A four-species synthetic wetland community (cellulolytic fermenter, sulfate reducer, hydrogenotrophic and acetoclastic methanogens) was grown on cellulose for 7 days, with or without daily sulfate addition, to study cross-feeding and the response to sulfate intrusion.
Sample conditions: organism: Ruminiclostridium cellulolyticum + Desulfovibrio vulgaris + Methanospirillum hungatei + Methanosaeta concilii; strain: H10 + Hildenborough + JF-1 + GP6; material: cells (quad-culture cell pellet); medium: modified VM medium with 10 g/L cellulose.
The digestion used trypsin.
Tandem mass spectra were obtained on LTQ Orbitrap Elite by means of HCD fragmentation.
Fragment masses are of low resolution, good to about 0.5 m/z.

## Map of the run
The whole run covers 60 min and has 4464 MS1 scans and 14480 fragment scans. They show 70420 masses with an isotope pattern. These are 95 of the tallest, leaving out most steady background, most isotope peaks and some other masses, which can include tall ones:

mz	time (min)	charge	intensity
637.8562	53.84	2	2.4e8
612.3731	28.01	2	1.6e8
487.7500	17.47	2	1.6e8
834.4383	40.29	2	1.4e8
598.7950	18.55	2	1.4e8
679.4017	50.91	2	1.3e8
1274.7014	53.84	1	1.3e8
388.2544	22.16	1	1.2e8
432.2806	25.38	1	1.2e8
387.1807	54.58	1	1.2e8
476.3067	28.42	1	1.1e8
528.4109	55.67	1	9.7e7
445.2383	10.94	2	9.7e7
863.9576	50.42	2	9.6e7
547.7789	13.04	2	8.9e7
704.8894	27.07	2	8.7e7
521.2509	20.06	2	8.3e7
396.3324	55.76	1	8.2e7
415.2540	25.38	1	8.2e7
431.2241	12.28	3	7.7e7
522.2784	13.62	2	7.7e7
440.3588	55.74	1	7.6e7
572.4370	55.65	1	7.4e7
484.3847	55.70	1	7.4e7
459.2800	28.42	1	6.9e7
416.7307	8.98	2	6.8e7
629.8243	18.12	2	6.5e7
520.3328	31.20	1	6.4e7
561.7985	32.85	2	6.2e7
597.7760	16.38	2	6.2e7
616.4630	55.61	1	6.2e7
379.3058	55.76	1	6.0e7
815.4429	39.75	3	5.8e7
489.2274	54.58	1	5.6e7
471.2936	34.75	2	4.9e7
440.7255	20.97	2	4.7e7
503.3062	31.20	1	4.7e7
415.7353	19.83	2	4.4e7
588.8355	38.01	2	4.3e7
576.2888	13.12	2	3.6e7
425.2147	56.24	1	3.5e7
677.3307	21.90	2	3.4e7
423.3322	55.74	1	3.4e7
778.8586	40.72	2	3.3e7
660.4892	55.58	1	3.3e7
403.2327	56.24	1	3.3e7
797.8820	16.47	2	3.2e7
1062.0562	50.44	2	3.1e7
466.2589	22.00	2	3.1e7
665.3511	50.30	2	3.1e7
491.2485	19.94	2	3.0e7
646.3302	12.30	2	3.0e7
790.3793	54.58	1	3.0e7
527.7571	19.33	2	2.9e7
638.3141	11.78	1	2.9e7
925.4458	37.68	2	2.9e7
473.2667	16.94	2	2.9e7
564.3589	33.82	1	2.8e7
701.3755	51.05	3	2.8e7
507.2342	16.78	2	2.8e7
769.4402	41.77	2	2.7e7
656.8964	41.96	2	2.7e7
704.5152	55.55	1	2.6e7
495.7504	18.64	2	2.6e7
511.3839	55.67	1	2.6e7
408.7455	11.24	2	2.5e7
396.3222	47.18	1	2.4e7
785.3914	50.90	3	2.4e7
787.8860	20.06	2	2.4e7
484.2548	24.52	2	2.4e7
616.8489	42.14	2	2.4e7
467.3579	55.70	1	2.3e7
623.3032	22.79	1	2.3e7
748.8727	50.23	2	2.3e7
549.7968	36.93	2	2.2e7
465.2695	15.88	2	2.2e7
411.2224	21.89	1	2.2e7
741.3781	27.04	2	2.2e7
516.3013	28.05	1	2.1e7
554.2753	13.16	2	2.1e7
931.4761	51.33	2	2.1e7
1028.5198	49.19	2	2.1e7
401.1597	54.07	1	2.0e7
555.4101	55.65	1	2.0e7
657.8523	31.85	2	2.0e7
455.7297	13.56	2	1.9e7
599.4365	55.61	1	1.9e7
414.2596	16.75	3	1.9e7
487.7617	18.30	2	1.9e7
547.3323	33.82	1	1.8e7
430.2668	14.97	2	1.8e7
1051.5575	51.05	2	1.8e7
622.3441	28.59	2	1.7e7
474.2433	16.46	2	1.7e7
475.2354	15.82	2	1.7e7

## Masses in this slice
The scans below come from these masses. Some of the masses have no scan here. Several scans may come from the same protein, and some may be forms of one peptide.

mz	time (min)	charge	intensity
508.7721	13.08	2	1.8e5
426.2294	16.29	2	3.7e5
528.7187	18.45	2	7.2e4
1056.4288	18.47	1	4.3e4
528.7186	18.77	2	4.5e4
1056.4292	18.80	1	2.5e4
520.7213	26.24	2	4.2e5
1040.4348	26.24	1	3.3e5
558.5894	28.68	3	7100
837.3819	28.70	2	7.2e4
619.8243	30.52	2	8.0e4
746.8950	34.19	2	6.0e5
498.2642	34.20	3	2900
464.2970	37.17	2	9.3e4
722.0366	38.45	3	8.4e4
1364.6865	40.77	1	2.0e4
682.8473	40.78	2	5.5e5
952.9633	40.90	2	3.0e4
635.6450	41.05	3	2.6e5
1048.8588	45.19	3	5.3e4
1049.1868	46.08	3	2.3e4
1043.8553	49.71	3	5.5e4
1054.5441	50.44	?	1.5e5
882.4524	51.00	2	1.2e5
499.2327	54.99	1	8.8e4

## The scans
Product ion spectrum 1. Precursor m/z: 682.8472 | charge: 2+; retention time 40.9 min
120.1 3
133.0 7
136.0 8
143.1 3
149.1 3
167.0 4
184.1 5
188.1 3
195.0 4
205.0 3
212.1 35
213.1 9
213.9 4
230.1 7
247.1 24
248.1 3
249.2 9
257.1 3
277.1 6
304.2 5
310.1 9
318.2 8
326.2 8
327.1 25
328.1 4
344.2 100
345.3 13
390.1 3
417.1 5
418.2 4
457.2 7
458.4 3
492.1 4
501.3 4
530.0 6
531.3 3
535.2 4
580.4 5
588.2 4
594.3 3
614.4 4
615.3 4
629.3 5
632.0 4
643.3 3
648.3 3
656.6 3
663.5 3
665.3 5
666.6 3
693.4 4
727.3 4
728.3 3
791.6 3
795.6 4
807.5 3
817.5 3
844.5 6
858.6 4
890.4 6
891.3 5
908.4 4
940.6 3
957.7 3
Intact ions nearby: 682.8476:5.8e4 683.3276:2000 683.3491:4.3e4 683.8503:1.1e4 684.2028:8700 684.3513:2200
Ion assignments:
* 133.0 = y1+ +N
* 247.1 = y2+ +N
* 344.2 = y3+ +P
* 457.2 = y4+ +L
* 277.1 = b2+ +YL
* 390.1 = b3+ +L
* 594.3 = b5+ +GM(+15.99)
* 693.4 = b6+ +V
* 807.5 = b7+ +N
* 908.4 = b8+ +T
* 230.1 = y2-NH3+
* 326.2 = y3-H2O+
* 327.1 = y3-NH3+
* 890.4 = b8-H2O+
* 249.2 = a2+
* 665.3 = a6+
Interpretation: YLLGM(+15.99)VNTLPNN, high, 99%

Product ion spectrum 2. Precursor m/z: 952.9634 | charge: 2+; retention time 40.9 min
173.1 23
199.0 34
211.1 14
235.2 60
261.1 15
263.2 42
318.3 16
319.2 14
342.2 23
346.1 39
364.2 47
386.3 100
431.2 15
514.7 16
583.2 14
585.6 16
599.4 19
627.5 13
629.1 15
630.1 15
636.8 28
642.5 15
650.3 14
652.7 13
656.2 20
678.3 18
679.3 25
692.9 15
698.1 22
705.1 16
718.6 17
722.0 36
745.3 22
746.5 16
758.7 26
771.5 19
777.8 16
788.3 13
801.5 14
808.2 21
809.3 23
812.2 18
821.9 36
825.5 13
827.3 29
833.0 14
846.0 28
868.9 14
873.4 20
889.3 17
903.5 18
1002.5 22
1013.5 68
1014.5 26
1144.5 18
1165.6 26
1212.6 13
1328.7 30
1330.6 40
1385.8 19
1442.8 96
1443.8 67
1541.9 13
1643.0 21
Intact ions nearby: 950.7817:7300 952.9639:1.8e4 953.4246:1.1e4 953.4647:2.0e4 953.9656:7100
Ion assignments:
* 386.3 = y3+ +PNR
* 627.5 = y5+ +LK
* 873.4 = y7+ +DM
* 1002.5 = y8+ +E
* 1165.6 = y9+ +Y
* 1328.7 = y10+ +Y
* 1385.8 = y11+ +G
* 1442.8 = y12+ +G
* 722.0 = y12++
* 1541.9 = y13+ +V
* 771.5 = y13++
* 1643.0 = y14+ +T
* 821.9 = y14++
* 263.2 = b2+ +VY
* 364.2 = b3+ +T
* 903.5 = b8+
* 346.1 = b3-H2O+
* 235.2 = a2+
* 1443.8 = y12+ isotope
Interpretation: VYTVGGYYEDMLKPNR, high, 99%

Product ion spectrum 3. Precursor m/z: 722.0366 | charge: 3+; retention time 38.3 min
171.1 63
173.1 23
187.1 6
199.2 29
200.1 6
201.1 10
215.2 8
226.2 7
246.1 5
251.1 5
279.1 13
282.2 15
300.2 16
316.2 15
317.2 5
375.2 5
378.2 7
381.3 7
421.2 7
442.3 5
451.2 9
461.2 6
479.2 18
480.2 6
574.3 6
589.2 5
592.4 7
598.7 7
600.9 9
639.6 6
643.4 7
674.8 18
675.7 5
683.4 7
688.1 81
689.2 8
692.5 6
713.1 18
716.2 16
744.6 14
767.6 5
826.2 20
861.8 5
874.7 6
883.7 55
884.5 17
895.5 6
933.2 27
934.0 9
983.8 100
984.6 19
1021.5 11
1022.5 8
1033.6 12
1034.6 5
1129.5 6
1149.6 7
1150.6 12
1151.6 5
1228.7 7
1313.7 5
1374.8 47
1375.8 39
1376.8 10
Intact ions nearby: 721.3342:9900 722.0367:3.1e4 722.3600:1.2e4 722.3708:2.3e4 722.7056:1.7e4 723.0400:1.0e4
Ion assignments:
* 246.1 = y2+ +VK
* 643.4 = y5+ +YYA
* 1149.6 = y9+
* 639.6 = y10++ +K
* 1374.8 = y11+ +P
* 688.1 = y11++
* 744.6 = y12++ +I
* 826.2 = y13++ +Y
* 883.7 = y14++ +D
* 933.2 = y15++ +V
* 983.8 = y16++ +T
* 199.2 = b2+ +VV
* 300.2 = b3+ +T
* 282.2 = b3-H2O+
* 381.3 = b4-H2O+
* 171.1 = a2+
* 716.2 = precursor-H2O+++
* 1375.8 = y11+ isotope
Interpretation: VVTVDYIPKDNNYYYAVK, high, 99%

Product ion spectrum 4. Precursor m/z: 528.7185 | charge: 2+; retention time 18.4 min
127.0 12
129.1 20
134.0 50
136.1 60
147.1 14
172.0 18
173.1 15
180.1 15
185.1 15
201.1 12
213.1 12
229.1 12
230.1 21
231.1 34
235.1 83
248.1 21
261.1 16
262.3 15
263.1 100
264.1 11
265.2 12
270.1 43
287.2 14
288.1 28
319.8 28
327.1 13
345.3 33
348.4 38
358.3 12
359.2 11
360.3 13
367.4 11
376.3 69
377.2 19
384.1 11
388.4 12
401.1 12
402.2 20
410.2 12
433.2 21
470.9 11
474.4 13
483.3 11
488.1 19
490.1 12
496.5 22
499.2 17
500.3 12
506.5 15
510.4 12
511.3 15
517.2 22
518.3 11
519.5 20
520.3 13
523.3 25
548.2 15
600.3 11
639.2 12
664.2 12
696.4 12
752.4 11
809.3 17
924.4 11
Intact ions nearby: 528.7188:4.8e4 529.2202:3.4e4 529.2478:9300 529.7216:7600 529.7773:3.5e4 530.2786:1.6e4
Ion assignments:
* 134.0 = y1+ +D
* 248.1 = y2+ +N
* 263.1 = b2+ +YV
* 376.3 = b3+ +I
* 523.3 = b4+ +M(+15.99)
* 752.4 = b7+ +DGG
* 809.3 = b8+ +G
* 230.1 = y2-H2O+
* 231.1 = y2-NH3+
* 288.1 = y3-NH3+
* 401.1 = y5-H2O+
* 402.2 = y5-NH3+
* 517.2 = y6-NH3+
* 664.2 = y7-NH3+
* 358.3 = b3-H2O+
* 235.1 = a2+
* 348.4 = a3+
* 377.2 = b3+ isotope
Interpretation: YVIM(+15.99)DGGGND, high, 99%

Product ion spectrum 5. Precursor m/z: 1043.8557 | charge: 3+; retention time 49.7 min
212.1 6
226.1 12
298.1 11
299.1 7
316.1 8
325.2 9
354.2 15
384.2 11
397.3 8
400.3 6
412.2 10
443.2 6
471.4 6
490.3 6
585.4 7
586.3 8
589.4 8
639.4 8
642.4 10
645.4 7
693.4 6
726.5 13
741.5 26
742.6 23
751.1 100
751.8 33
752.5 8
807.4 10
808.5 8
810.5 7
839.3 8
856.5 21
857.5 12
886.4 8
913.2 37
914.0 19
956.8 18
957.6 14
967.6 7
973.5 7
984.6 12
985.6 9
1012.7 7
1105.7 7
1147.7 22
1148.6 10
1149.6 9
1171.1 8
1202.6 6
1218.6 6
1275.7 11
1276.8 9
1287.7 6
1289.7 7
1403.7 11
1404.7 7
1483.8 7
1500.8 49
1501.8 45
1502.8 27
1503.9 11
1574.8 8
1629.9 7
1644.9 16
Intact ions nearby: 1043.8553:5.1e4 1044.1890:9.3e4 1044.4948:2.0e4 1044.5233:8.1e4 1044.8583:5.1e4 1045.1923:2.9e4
Ion assignments:
* 400.3 = y4+
* 471.4 = y5+ +A
* 585.4 = y6+ +N
* 741.5 = y8+ +GV
* 856.5 = y9+ +N(+0.98)
* 984.6 = y10+ +Q
* 1147.7 = y11+ +Y
* 1275.7 = y12+ +Q
* 1403.7 = y13+ +Q
* 1500.8 = y14+ +P
* 751.1 = y14++
* 807.4 = y15++ +I
* 913.2 = y17++ +PN
* 956.8 = y18++ +S
* 316.1 = b3+ +DLS
* 1105.7 = b12+
* 1218.6 = b13+ +I
* 1629.9 = b17+
* 325.2 = y3-H2O+
* 967.6 = y10-NH3+
* 212.1 = b2-NH3+
* 298.1 = b3-H2O+
* 397.3 = b4-H2O+
* 642.4 = b7-H2O+
* 886.4 = b9-H2O+
* 973.5 = b10-H2O+
* 1287.7 = b14-H2O+
* 857.5 = y9+ isotope
* 985.6 = y10+ isotope
* 1148.6 = y11+ isotope
* 1276.8 = y12+ isotope
* 1404.7 = y13+ isotope
* 1501.8 = y14+ isotope
Interpretation: DLSVSGTMLSGGISPNIPQQYQN(+0.98)GVNAGPVK, medium, 75%; or DLSVSGTMLSGGISPNIPQQYQNGVN(+0.98)AGPVK, very low, 20%
Same sequence; the site is what is uncertain.

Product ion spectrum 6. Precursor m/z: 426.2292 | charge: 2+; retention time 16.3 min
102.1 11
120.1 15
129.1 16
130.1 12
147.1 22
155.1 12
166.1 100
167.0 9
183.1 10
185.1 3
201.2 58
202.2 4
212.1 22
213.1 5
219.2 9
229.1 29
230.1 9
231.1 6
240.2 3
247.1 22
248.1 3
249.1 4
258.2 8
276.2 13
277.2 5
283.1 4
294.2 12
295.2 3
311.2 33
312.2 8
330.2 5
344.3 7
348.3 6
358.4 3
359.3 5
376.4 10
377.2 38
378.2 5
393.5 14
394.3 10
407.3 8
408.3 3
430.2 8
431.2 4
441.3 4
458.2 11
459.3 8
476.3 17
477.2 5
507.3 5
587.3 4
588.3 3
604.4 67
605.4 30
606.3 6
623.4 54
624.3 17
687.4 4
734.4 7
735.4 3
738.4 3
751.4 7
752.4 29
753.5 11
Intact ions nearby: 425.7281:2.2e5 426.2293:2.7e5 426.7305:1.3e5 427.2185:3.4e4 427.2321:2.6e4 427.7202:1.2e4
Ion assignments:
* 147.1 = y1+ +K
* 276.2 = y2+ +E
* 377.2 = y3+ +T
* 476.3 = y4+ +V
* 623.4 = y5+ +F
* 752.4 = y6+ +E
* 229.1 = b2+ +VE
* 129.1 = y1-H2O+
* 258.2 = y2-H2O+
* 734.4 = y6-H2O+
* 687.4 = b6-H2O+
* 201.2 = a2+
* 348.3 = a3+
* 120.1 = F immonium
* 378.2 = y3+ isotope
* 477.2 = y4+ isotope
* 624.3 = y5+ isotope
* 753.5 = y6+ isotope
Interpretation: VEFVTEK, high, 98%

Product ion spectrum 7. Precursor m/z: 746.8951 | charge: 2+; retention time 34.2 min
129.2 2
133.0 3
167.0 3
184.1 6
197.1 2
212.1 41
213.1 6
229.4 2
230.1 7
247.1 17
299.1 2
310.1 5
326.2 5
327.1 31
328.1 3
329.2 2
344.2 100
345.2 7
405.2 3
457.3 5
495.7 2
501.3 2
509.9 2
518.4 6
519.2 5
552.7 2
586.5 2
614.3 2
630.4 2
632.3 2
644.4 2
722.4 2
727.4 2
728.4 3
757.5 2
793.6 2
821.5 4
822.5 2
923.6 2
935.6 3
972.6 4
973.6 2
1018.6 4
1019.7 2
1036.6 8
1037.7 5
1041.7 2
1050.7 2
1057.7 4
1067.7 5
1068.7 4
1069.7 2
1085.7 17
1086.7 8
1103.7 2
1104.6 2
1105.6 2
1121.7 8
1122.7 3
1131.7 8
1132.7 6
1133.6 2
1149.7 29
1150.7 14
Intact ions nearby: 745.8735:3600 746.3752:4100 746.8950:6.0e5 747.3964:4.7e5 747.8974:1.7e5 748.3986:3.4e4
Compared with scan 1, the neutral mass is about 128.10 Da heavier. Recurring here: scan 1's y1+, y2+, y3+ and y4+. Moved by the same mass: scan 1's b2+ to 405.2 (b3+ here), b3+ to 518.4 (b4+ here), b5+ to 722.4 (b6+ here), b6+ to 821.5 (b7+ here), b7+ to 935.6 (b8+ here).
Ion assignments:
* 133.0 = y1+ +N
* 247.1 = y2+ +N
* 344.2 = y3+ +P
* 457.3 = y4+ +L
* 405.2 = b3+ +KYL
* 518.4 = b4+ +L
* 722.4 = b6+ +GM(+15.99)
* 821.5 = b7+ +V
* 935.6 = b8+ +N
* 1036.6 = b9+ +T
* 1149.7 = b10+ +L
* 230.1 = y2-NH3+
* 326.2 = y3-H2O+
* 327.1 = y3-NH3+
* 1018.6 = b9-H2O+
* 1131.7 = b10-H2O+
* 1121.7 = a10+
* 822.5 = b7+ isotope
* 1037.7 = b9+ isotope
* 1150.7 = b10+ isotope
Interpretation: KYLLGM(+15.99)VNTLPNN, high, 99%

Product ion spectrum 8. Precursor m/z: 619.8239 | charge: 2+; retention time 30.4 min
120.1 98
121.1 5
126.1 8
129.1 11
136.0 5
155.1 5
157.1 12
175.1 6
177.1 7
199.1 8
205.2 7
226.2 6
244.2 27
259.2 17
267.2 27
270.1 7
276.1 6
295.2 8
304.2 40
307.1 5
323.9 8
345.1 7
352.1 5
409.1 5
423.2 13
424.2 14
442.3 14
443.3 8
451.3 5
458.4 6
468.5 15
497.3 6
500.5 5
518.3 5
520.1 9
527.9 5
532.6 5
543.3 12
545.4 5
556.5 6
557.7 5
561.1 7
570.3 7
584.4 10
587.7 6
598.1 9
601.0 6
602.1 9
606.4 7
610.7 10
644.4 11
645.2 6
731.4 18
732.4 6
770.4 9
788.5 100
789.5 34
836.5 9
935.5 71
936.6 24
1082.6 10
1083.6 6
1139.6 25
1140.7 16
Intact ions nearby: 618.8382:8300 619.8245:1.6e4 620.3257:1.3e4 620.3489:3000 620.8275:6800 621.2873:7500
Ion assignments:
* 244.2 = y2+ +PK
* 345.1 = y3+ +T
* 442.3 = y4+ +P
* 543.3 = y5+ +T
* 644.4 = y6+ +T
* 731.4 = y7+ +S
* 788.5 = y8+ +G
* 935.5 = y9+ +F
* 468.5 = y9++
* 1082.6 = y10+ +F
* 1139.6 = y11+ +G
* 570.3 = y11++
* 157.1 = b2+ +VG
* 304.2 = b3+ +F
* 451.3 = b4+ +F
* 226.2 = y2-H2O+
* 424.2 = y4-H2O+
* 770.4 = y8-H2O+
* 423.2 = a4+
* 129.1 = a2+ or y1-H2O+
* 610.7 = precursor-H2O++
* 120.1 = F immonium
* 645.2 = y6+ isotope
* 732.4 = y7+ isotope
* 789.5 = y8+ isotope
* 936.6 = y9+ isotope
* 1083.6 = y10+ isotope
* 1140.7 = y11+ isotope
Interpretation: VGFFGSTTPTPK, high, 99%

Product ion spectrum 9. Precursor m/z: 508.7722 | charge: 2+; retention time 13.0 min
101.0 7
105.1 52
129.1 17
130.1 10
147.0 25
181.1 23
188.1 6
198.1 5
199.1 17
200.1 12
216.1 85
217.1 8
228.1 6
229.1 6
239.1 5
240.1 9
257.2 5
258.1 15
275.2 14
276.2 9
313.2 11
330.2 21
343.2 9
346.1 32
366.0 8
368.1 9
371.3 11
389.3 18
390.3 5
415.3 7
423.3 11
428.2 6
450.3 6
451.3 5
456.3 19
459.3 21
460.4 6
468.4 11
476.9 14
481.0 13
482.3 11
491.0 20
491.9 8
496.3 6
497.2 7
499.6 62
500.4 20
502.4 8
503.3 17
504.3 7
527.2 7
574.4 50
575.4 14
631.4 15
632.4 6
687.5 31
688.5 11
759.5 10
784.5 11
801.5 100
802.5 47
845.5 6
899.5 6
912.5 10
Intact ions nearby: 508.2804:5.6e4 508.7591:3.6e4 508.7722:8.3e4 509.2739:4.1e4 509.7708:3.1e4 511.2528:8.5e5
Ion assignments:
* 147.0 = y1+ +K
* 275.2 = y2+ +Q
* 346.1 = y3+ +A
* 459.3 = y4+ +I
* 574.4 = y5+ +D
* 687.5 = y6+ +I
* 801.5 = y7+ +N
* 216.1 = b2+ +SQ
* 330.2 = b3+ +N
* 129.1 = y1-H2O+
* 257.2 = y2-H2O+
* 258.1 = y2-NH3+
* 784.5 = y7-NH3+
* 912.5 = y8-NH3+
* 198.1 = b2-H2O+
* 199.1 = b2-NH3+
* 313.2 = b3-NH3+
* 188.1 = a2+
* 415.3 = a4+
* 499.6 = precursor-H2O++
* 460.4 = y4+ isotope
* 575.4 = y5+ isotope
* 688.5 = y6+ isotope
* 802.5 = y7+ isotope
Interpretation: SQNIDIAQK, high, 99%

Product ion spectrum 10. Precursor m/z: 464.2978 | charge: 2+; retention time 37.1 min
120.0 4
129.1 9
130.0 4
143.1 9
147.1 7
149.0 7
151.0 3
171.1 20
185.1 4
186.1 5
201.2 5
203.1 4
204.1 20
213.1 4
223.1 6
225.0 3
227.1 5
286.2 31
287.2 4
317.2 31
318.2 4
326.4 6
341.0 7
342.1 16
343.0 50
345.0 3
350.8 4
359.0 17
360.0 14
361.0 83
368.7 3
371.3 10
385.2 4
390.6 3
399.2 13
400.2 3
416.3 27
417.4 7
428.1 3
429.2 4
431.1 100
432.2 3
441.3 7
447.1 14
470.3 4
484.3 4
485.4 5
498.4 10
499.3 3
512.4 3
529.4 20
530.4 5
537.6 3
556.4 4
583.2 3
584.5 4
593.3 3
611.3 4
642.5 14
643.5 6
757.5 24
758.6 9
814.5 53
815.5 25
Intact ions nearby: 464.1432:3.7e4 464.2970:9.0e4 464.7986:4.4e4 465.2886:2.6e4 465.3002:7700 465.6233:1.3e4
Ion assignments:
* 147.1 = y1+ +K
* 204.1 = y2+ +G
* 317.2 = y3+ +L
* 416.3 = y4+ +V
* 529.4 = y5+ +I
* 642.5 = y6+ +L
* 757.5 = y7+ +D
* 814.5 = y8+ +G
* 171.1 = b2+ +LG
* 286.2 = b3+ +D
* 399.2 = b4+ +L
* 611.3 = b6+ +IV
* 129.1 = y1-H2O+
* 186.1 = y2-H2O+
* 593.3 = b6-H2O+
* 143.1 = a2+
* 371.3 = a4+
* 484.3 = a5+
* 400.2 = b4+ isotope
* 417.4 = y4+ isotope
* 530.4 = y5+ isotope
* 643.5 = y6+ isotope
* 758.6 = y7+ isotope
* 815.5 = y8+ isotope
Interpretation: LGDLIVLGK, high, 99%

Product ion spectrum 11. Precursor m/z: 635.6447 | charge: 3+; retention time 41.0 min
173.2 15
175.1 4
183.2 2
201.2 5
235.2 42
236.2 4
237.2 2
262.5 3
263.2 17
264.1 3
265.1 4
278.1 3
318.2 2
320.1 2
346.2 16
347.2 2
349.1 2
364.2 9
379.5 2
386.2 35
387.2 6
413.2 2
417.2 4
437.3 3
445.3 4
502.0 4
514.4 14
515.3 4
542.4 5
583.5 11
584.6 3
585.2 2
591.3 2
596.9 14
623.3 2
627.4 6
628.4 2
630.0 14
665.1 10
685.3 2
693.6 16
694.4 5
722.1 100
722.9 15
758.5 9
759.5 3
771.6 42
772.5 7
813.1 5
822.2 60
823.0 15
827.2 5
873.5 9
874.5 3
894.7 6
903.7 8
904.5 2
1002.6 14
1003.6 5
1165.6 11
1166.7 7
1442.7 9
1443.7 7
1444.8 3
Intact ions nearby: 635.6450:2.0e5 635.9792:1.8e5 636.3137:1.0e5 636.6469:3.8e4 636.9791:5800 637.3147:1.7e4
The same neutral mass as scan 2, in a different charge state and at about the same time. Recurring here: that scan's y5+, y7+, y8+, y9+, y12+, y12++, y13++ and y14++.
Ion assignments:
* 175.1 = y1+ +R
* 386.2 = y3+ +PN
* 514.4 = y4+ +K
* 627.4 = y5+ +L
* 758.5 = y6+ +M
* 873.5 = y7+ +D
* 437.3 = y7++
* 1002.6 = y8+ +E
* 502.0 = y8++
* 1165.6 = y9+ +Y
* 583.5 = y9++
* 665.1 = y10++ +Y
* 693.6 = y11++ +G
* 1442.7 = y12+ +G
* 722.1 = y12++
* 771.6 = y13++ +V
* 822.2 = y14++ +T
* 903.7 = y15++ +Y
* 263.2 = b2+ +VY
* 364.2 = b3+ +T
* 894.7 = y15-H2O++
* 596.9 = y15-H2O+++
* 346.2 = b3-H2O+
* 445.3 = b4-H2O+
* 235.2 = a2+
* 630.0 = precursor-H2O+++
* 387.2 = y3+ isotope
* 515.3 = y4+ isotope
* 628.4 = y5+ isotope
* 759.5 = y6+ isotope
* 874.5 = y7+ isotope
* 1003.6 = y8+ isotope
* 1166.7 = y9+ isotope
* 1443.7 = y12+ isotope
Interpretation: VYTVGGYYEDMLKPNR, high, 99%

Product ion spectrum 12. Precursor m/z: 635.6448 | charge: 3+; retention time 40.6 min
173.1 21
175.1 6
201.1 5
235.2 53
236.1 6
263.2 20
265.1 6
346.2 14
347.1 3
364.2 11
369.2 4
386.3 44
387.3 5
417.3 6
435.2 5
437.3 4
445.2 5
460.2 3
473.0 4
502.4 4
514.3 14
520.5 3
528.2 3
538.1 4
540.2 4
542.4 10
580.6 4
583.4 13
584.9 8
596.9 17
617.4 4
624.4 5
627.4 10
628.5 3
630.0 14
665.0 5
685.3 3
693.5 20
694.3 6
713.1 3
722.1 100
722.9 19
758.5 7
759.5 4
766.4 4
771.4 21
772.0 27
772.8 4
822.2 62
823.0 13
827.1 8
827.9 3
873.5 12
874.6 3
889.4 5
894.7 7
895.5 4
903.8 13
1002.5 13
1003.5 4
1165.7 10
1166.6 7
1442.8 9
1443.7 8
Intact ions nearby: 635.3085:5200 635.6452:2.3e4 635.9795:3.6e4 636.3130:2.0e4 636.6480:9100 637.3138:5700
Same precursor as scan 11 and at about the same time. The peaks in common include that scan's y9++, y10++, y11++, y12+, y12++, y13++, y14++ and y15++.
Ion assignments:
* 175.1 = y1+ +R
* 386.3 = y3+ +PN
* 514.3 = y4+ +K
* 627.4 = y5+ +L
* 758.5 = y6+ +M
* 873.5 = y7+ +D
* 437.3 = y7++
* 1002.5 = y8+ +E
* 1165.7 = y9+ +Y
* 583.4 = y9++
* 665.0 = y10++ +Y
* 693.5 = y11++ +G
* 1442.8 = y12+ +G
* 722.1 = y12++
* 771.4 = y13++ +V
* 822.2 = y14++ +T
* 903.8 = y15++ +Y
* 263.2 = b2+ +VY
* 364.2 = b3+ +T
* 369.2 = y3-NH3+
* 346.2 = b3-H2O+
* 445.2 = b4-H2O+
* 235.2 = a2+
* 630.0 = precursor-H2O+++
* 387.3 = y3+ isotope
* 628.5 = y5+ isotope
* 759.5 = y6+ isotope
* 874.6 = y7+ isotope
* 1003.5 = y8+ isotope
* 1166.6 = y9+ isotope
* 1443.7 = y12+ isotope
Interpretation: VYTVGGYYEDMLKPNR, high, 99%

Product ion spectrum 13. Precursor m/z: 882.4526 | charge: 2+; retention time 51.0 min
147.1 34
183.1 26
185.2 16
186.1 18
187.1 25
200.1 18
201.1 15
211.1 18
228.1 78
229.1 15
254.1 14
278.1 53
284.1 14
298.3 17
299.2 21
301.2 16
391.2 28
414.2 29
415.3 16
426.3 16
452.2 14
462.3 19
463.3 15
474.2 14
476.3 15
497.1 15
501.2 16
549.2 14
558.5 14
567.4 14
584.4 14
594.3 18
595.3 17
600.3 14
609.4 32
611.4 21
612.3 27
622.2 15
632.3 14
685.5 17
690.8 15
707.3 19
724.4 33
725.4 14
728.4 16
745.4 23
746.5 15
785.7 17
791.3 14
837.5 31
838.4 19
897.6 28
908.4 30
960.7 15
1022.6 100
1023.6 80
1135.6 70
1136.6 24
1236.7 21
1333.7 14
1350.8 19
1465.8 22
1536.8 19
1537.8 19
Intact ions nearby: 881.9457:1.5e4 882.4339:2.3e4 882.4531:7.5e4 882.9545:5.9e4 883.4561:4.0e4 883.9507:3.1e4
Ion assignments:
* 147.1 = y1+ +K
* 278.1 = y2+ +M
* 391.2 = y3+ +I
* 462.3 = y4+ +A
* 609.4 = y5+ +F
* 724.4 = y6+ +D
* 837.5 = y7+ +L
* 908.4 = y8+ +A
* 1022.6 = y9+ +N
* 1135.6 = y10+ +I
* 1236.7 = y11+ +T
* 1350.8 = y12+ +N
* 1465.8 = y13+ +D
* 1536.8 = y14+ +A
* 228.1 = b2+ +LN
* 299.2 = b3+ +A
* 414.2 = b4+ +D
* 707.3 = y6-NH3+
* 1333.7 = y12-NH3+
* 211.1 = b2-NH3+
* 611.4 = b6-H2O+
* 612.3 = b6-NH3+
* 200.1 = a2+
* 1023.6 = y9+ isotope
* 1136.6 = y10+ isotope
* 1537.8 = y14+ isotope
Interpretation: LNADNTINALDFAIMK, high, 99%

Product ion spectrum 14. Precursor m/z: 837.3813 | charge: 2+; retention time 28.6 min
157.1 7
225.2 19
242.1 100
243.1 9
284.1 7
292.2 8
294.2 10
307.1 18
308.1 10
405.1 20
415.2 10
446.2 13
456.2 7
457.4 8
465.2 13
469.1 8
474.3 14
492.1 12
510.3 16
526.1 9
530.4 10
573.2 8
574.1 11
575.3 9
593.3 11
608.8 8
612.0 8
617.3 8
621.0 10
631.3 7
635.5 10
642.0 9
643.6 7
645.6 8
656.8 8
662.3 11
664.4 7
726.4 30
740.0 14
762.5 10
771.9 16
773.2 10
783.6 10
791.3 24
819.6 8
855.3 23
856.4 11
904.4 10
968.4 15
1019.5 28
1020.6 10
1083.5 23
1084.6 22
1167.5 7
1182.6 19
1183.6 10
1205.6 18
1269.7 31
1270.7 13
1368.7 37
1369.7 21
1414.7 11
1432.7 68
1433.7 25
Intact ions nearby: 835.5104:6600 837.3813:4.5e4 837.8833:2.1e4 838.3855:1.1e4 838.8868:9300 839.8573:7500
Ion assignments:
* 294.2 = y2+ +M(+15.99)K
* 510.3 = y4+ +SE
* 726.4 = y6+ +SE
* 855.3 = y7+ +E
* 968.4 = y8+ +I
* 1083.5 = y9+ +D
* 1182.6 = y10+ +V
* 1269.7 = y11+ +S
* 635.5 = y11++
* 1432.7 = y12+ +Y
* 242.1 = b2+ +IQ
* 819.6 = b7+
* 1414.7 = y12-H2O+
* 225.2 = b2-NH3+
* 474.3 = b4-H2O+
* 573.2 = b5-H2O+
* 405.1 = b3+ or y3-H2O+
* 492.1 = b4+ or y4-H2O+
* 856.4 = y7+ isotope
* 1183.6 = y10+ isotope
* 1270.7 = y11+ isotope
* 1433.7 = y12+ isotope
Interpretation: IQYSVDIESESEM(+15.99)K, high, 99%

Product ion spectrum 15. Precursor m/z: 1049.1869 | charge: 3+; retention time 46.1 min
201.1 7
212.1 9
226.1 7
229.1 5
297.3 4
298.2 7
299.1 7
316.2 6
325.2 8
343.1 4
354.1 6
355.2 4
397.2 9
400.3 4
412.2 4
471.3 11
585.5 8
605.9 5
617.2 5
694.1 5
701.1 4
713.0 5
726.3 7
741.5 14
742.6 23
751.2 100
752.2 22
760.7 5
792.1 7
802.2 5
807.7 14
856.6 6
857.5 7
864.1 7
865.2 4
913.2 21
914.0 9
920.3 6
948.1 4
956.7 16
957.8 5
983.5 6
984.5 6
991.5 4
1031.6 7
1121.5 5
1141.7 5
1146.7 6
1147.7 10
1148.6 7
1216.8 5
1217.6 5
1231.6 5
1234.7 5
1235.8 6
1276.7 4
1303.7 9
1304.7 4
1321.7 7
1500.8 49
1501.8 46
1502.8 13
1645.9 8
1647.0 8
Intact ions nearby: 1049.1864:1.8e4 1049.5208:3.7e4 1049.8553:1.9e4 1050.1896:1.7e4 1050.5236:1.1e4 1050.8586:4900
Ion assignments:
* 400.3 = y4+
* 471.3 = y5+ +A
* 585.5 = y6+ +N
* 741.5 = y8+ +GV
* 856.6 = y9+ +N(+0.98)
* 984.5 = y10+ +Q
* 1147.7 = y11+ +Y
* 1500.8 = y14+ +PQQ
* 751.2 = y14++
* 807.7 = y15++ +I
* 913.2 = y17++ +PN
* 956.7 = y18++ +S
* 316.2 = b3+ +DLS
* 1121.5 = b12+
* 1234.7 = b13+ +I
* 1321.7 = b14+ +S
* 1645.9 = b17+ +PNI
* 1231.6 = b24++
* 298.2 = b3-H2O+
* 397.2 = b4-H2O+
* 1216.8 = b13-H2O+
* 1303.7 = b14-H2O+
* 701.1 = b15-H2O++
* 1148.6 = y11+ isotope
* 1304.7 = b14-H2O+ isotope
* 1501.8 = y14+ isotope
* 1647.0 = b17+ isotope
Interpretation: DLSVSGTM(+15.99)LSGGISPNIPQQYQN(+0.98)GVNAGPVK, fairly high, 85%; or none of these, very low, 15%

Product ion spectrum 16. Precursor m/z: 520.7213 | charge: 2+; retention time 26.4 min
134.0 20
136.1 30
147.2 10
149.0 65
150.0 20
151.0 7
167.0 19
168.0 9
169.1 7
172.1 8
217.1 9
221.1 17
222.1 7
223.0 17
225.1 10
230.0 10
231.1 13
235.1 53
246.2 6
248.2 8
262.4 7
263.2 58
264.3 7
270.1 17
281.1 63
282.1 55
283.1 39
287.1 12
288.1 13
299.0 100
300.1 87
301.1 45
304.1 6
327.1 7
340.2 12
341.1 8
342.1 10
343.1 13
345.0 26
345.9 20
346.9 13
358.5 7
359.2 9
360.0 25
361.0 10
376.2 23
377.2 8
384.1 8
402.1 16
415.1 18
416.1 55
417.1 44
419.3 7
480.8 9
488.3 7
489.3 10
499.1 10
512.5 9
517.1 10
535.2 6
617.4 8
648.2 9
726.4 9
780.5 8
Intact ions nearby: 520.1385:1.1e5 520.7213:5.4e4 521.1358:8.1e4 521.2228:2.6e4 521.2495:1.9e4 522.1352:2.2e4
Against scan 4, this peptide measures about 15.99 Da lighter. Recurring here: that scan's b2+, b3+, y1+ and y2+.
Ion assignments:
* 134.0 = y1+ +D
* 248.2 = y2+ +N
* 419.3 = y5+ +GGG
* 263.2 = b2+ +YV
* 376.2 = b3+ +I
* 230.0 = y2-H2O+
* 231.1 = y2-NH3+
* 287.1 = y3-H2O+
* 288.1 = y3-NH3+
* 402.1 = y5-NH3+
* 517.1 = y6-NH3+
* 648.2 = y7-NH3+
* 489.3 = b4-H2O+
* 235.1 = a2+
* 377.2 = b3+ isotope
Interpretation: YVIMDGGGND, high, 99%

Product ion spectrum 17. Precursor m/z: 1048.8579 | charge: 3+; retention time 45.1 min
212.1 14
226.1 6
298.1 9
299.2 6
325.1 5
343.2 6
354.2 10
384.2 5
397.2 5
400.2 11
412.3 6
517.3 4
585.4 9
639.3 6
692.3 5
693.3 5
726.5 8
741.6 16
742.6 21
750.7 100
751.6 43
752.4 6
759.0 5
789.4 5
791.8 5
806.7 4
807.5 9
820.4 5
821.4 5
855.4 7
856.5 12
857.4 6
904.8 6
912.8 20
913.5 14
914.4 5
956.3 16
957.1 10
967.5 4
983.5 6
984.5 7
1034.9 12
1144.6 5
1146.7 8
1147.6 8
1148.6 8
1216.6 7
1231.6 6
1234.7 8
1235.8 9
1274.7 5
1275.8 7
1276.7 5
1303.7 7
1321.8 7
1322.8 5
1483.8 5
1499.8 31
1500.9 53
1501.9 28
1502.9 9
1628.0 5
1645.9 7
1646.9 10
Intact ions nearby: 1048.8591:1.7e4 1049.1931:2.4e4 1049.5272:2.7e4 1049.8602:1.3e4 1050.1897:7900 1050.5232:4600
Relative to scan 15, the neutral mass is about 0.99 Da lighter. Recurring here: that scan's b14+, b17+, y4+, y6+, y8+, y14++, y17++ and y18++.
Ion assignments:
* 343.2 = y3+ +PVK
* 400.2 = y4+ +G
* 585.4 = y6+ +NA
* 741.6 = y8+ +GV
* 855.4 = y9+ +N
* 983.5 = y10+ +Q
* 1146.7 = y11+ +Y
* 1274.7 = y12+ +Q
* 1499.8 = y14+ +PQ
* 750.7 = y14++
* 912.8 = y17++ +PNI
* 956.3 = y18++ +S
* 807.5 = b8+
* 1234.7 = b13+
* 1321.8 = b14+ +S
* 1645.9 = b17+ +PNI
* 298.1 = b3-H2O+
* 397.2 = b4-H2O+
* 789.4 = b8-H2O+
* 1216.6 = b13-H2O+
* 1303.7 = b14-H2O+
* 1628.0 = b17-H2O+
* 1322.8 = b14+ isotope
Interpretation: DLSVSGTM(+15.99)LSGGISPNIPQQYQNGVNAGPVK, fairly high, 90%

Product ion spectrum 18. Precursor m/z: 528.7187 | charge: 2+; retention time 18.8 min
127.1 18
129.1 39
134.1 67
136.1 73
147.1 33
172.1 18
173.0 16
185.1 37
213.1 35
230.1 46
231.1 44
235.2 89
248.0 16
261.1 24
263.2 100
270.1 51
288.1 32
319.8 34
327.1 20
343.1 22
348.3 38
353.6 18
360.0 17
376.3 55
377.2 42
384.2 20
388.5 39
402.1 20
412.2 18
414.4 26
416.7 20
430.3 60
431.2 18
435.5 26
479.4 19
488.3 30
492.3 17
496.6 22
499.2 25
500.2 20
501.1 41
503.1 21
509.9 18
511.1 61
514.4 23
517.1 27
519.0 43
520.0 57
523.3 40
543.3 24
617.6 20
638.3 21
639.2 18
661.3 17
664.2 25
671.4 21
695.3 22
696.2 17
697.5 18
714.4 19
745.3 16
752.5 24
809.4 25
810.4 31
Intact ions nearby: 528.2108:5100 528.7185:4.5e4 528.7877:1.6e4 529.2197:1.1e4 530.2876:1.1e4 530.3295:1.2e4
Same precursor as scan 4 and at about the same time. Recurring here: scan 4's b2+, b3+, b4+, b7+, b8+, y1+ and y2+.
Ion assignments:
* 134.1 = y1+ +D
* 248.0 = y2+ +N
* 263.2 = b2+ +YV
* 376.3 = b3+ +I
* 523.3 = b4+ +M(+15.99)
* 638.3 = b5+ +D
* 695.3 = b6+ +G
* 752.5 = b7+ +G
* 809.4 = b8+ +G
* 402.1 = y5-NH3+
* 664.2 = y7-NH3+
* 235.2 = a2+
* 348.3 = a3+
* 520.0 = precursor-H2O++
Interpretation: YVIM(+15.99)DGGGND, high, 99%

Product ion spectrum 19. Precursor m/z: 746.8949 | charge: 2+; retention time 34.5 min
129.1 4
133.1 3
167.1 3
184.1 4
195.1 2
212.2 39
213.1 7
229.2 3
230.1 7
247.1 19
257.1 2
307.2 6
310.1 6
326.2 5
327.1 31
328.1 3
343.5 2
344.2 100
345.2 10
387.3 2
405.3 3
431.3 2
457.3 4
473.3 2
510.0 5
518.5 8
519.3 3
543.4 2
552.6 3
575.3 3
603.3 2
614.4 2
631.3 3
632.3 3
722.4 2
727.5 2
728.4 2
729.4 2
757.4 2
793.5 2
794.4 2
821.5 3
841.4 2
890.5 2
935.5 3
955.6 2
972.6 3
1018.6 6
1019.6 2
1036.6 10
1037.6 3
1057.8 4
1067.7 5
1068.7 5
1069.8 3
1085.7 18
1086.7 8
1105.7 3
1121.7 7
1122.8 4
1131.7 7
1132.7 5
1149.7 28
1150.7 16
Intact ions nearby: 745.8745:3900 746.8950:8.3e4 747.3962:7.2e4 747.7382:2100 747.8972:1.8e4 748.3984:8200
Same precursor as scan 7 and at about the same time. The peaks in common include scan 7's b7+, b8+, b9+, b10+, y1+, y2+, y3+ and y4+.
Ion assignments:
* 133.1 = y1+ +N
* 247.1 = y2+ +N
* 344.2 = y3+ +P
* 457.3 = y4+ +L
* 405.3 = b3+ +KYL
* 518.5 = b4+ +L
* 575.3 = b5+ +G
* 722.4 = b6+ +M(+15.99)
* 821.5 = b7+ +V
* 935.5 = b8+ +N
* 1036.6 = b9+ +T
* 1149.7 = b10+ +L
* 229.2 = y2-H2O+
* 230.1 = y2-NH3+
* 326.2 = y3-H2O+
* 327.1 = y3-NH3+
* 387.3 = b3-H2O+
* 1018.6 = b9-H2O+
* 1131.7 = b10-H2O+
* 793.5 = a7+
* 1121.7 = a10+
* 519.3 = b4+ isotope
* 1037.6 = b9+ isotope
* 1150.7 = b10+ isotope
Interpretation: KYLLGM(+15.99)VNTLPNN, high, 99%

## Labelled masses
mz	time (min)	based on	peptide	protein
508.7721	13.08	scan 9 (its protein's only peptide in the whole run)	SQNIDIAQK	Putative PAS/PAC sensor protein (B8I4Y3) (rests on one peptide)
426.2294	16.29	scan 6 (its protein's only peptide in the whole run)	VEFVTEK	thiC (rests on one peptide)
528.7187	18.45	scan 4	YVIM(+15.99)DGGGND	cellulase (B8I9G0)
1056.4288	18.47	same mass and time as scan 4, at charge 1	YVIM(+15.99)DGGGND	cellulase (B8I9G0)
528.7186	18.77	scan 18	YVIM(+15.99)DGGGND	cellulase (B8I9G0)
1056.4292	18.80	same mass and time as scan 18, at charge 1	YVIM(+15.99)DGGGND	cellulase (B8I9G0)
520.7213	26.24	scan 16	YVIMDGGGND	cellulase (B8I9G0)
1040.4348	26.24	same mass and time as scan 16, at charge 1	YVIMDGGGND	cellulase (B8I9G0)
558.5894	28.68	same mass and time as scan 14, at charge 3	IQYSVDIESESEM(+15.99)K	DUF4340 domain-containing protein (B8I5A5)
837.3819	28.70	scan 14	IQYSVDIESESEM(+15.99)K	DUF4340 domain-containing protein (B8I5A5)
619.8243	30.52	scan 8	VGFFGSTTPTPK	cellulase (B8I9G0)
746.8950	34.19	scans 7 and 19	KYLLGM(+15.99)VNTLPNN	cellulase (B8I9G0)
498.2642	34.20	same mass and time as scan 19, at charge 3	KYLLGM(+15.99)VNTLPNN	cellulase (B8I9G0)
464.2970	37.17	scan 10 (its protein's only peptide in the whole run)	LGDLIVLGK	GCN5-related N-acetyltransferase (B8I265) (rests on one peptide)
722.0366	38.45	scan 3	VVTVDYIPKDNNYYYAVK	DUF4340 domain-containing protein (B8I5A5)
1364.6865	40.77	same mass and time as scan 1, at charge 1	YLLGM(+15.99)VNTLPNN	cellulase (B8I9G0)
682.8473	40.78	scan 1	YLLGM(+15.99)VNTLPNN	cellulase (B8I9G0)
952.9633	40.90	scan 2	VYTVGGYYEDMLKPNR	DUF4340 domain-containing protein (B8I5A5)
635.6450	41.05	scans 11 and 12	VYTVGGYYEDMLKPNR	DUF4340 domain-containing protein (B8I5A5)
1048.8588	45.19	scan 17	DLSVSGTM(+15.99)LSGGISPNIPQQYQNGVNAGPVK	cellulase (B8I9G0)
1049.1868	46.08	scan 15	DLSVSGTM(+15.99)LSGGISPNIPQQYQN(+0.98)GVNAGPVK	cellulase (B8I9G0)
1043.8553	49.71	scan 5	DLSVSGTMLSGGISPNIPQQYQN(+0.98)GVNAGPVK (site uncertain)	cellulase (B8I9G0)
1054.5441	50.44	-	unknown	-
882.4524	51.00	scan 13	LNADNTINALDFAIMK	cellulase (B8I9G0)
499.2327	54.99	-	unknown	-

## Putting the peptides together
- Scans 1, 4, 5, 7, 8, 13, 15, 16, 17, 18 and 19: 6 peptides of cellulase (Ccel_1060, B8I9G0). These scans cover residues 71-111, 221-232 and 267-295 of its 295 residues.
- Scans 2, 3, 11, 12 and 14: 3 peptides of DUF4340 domain-containing protein (Ccel_0298, B8I5A5). These scans cover residues 159-174, 201-214 and 420-437 of its 472 residues.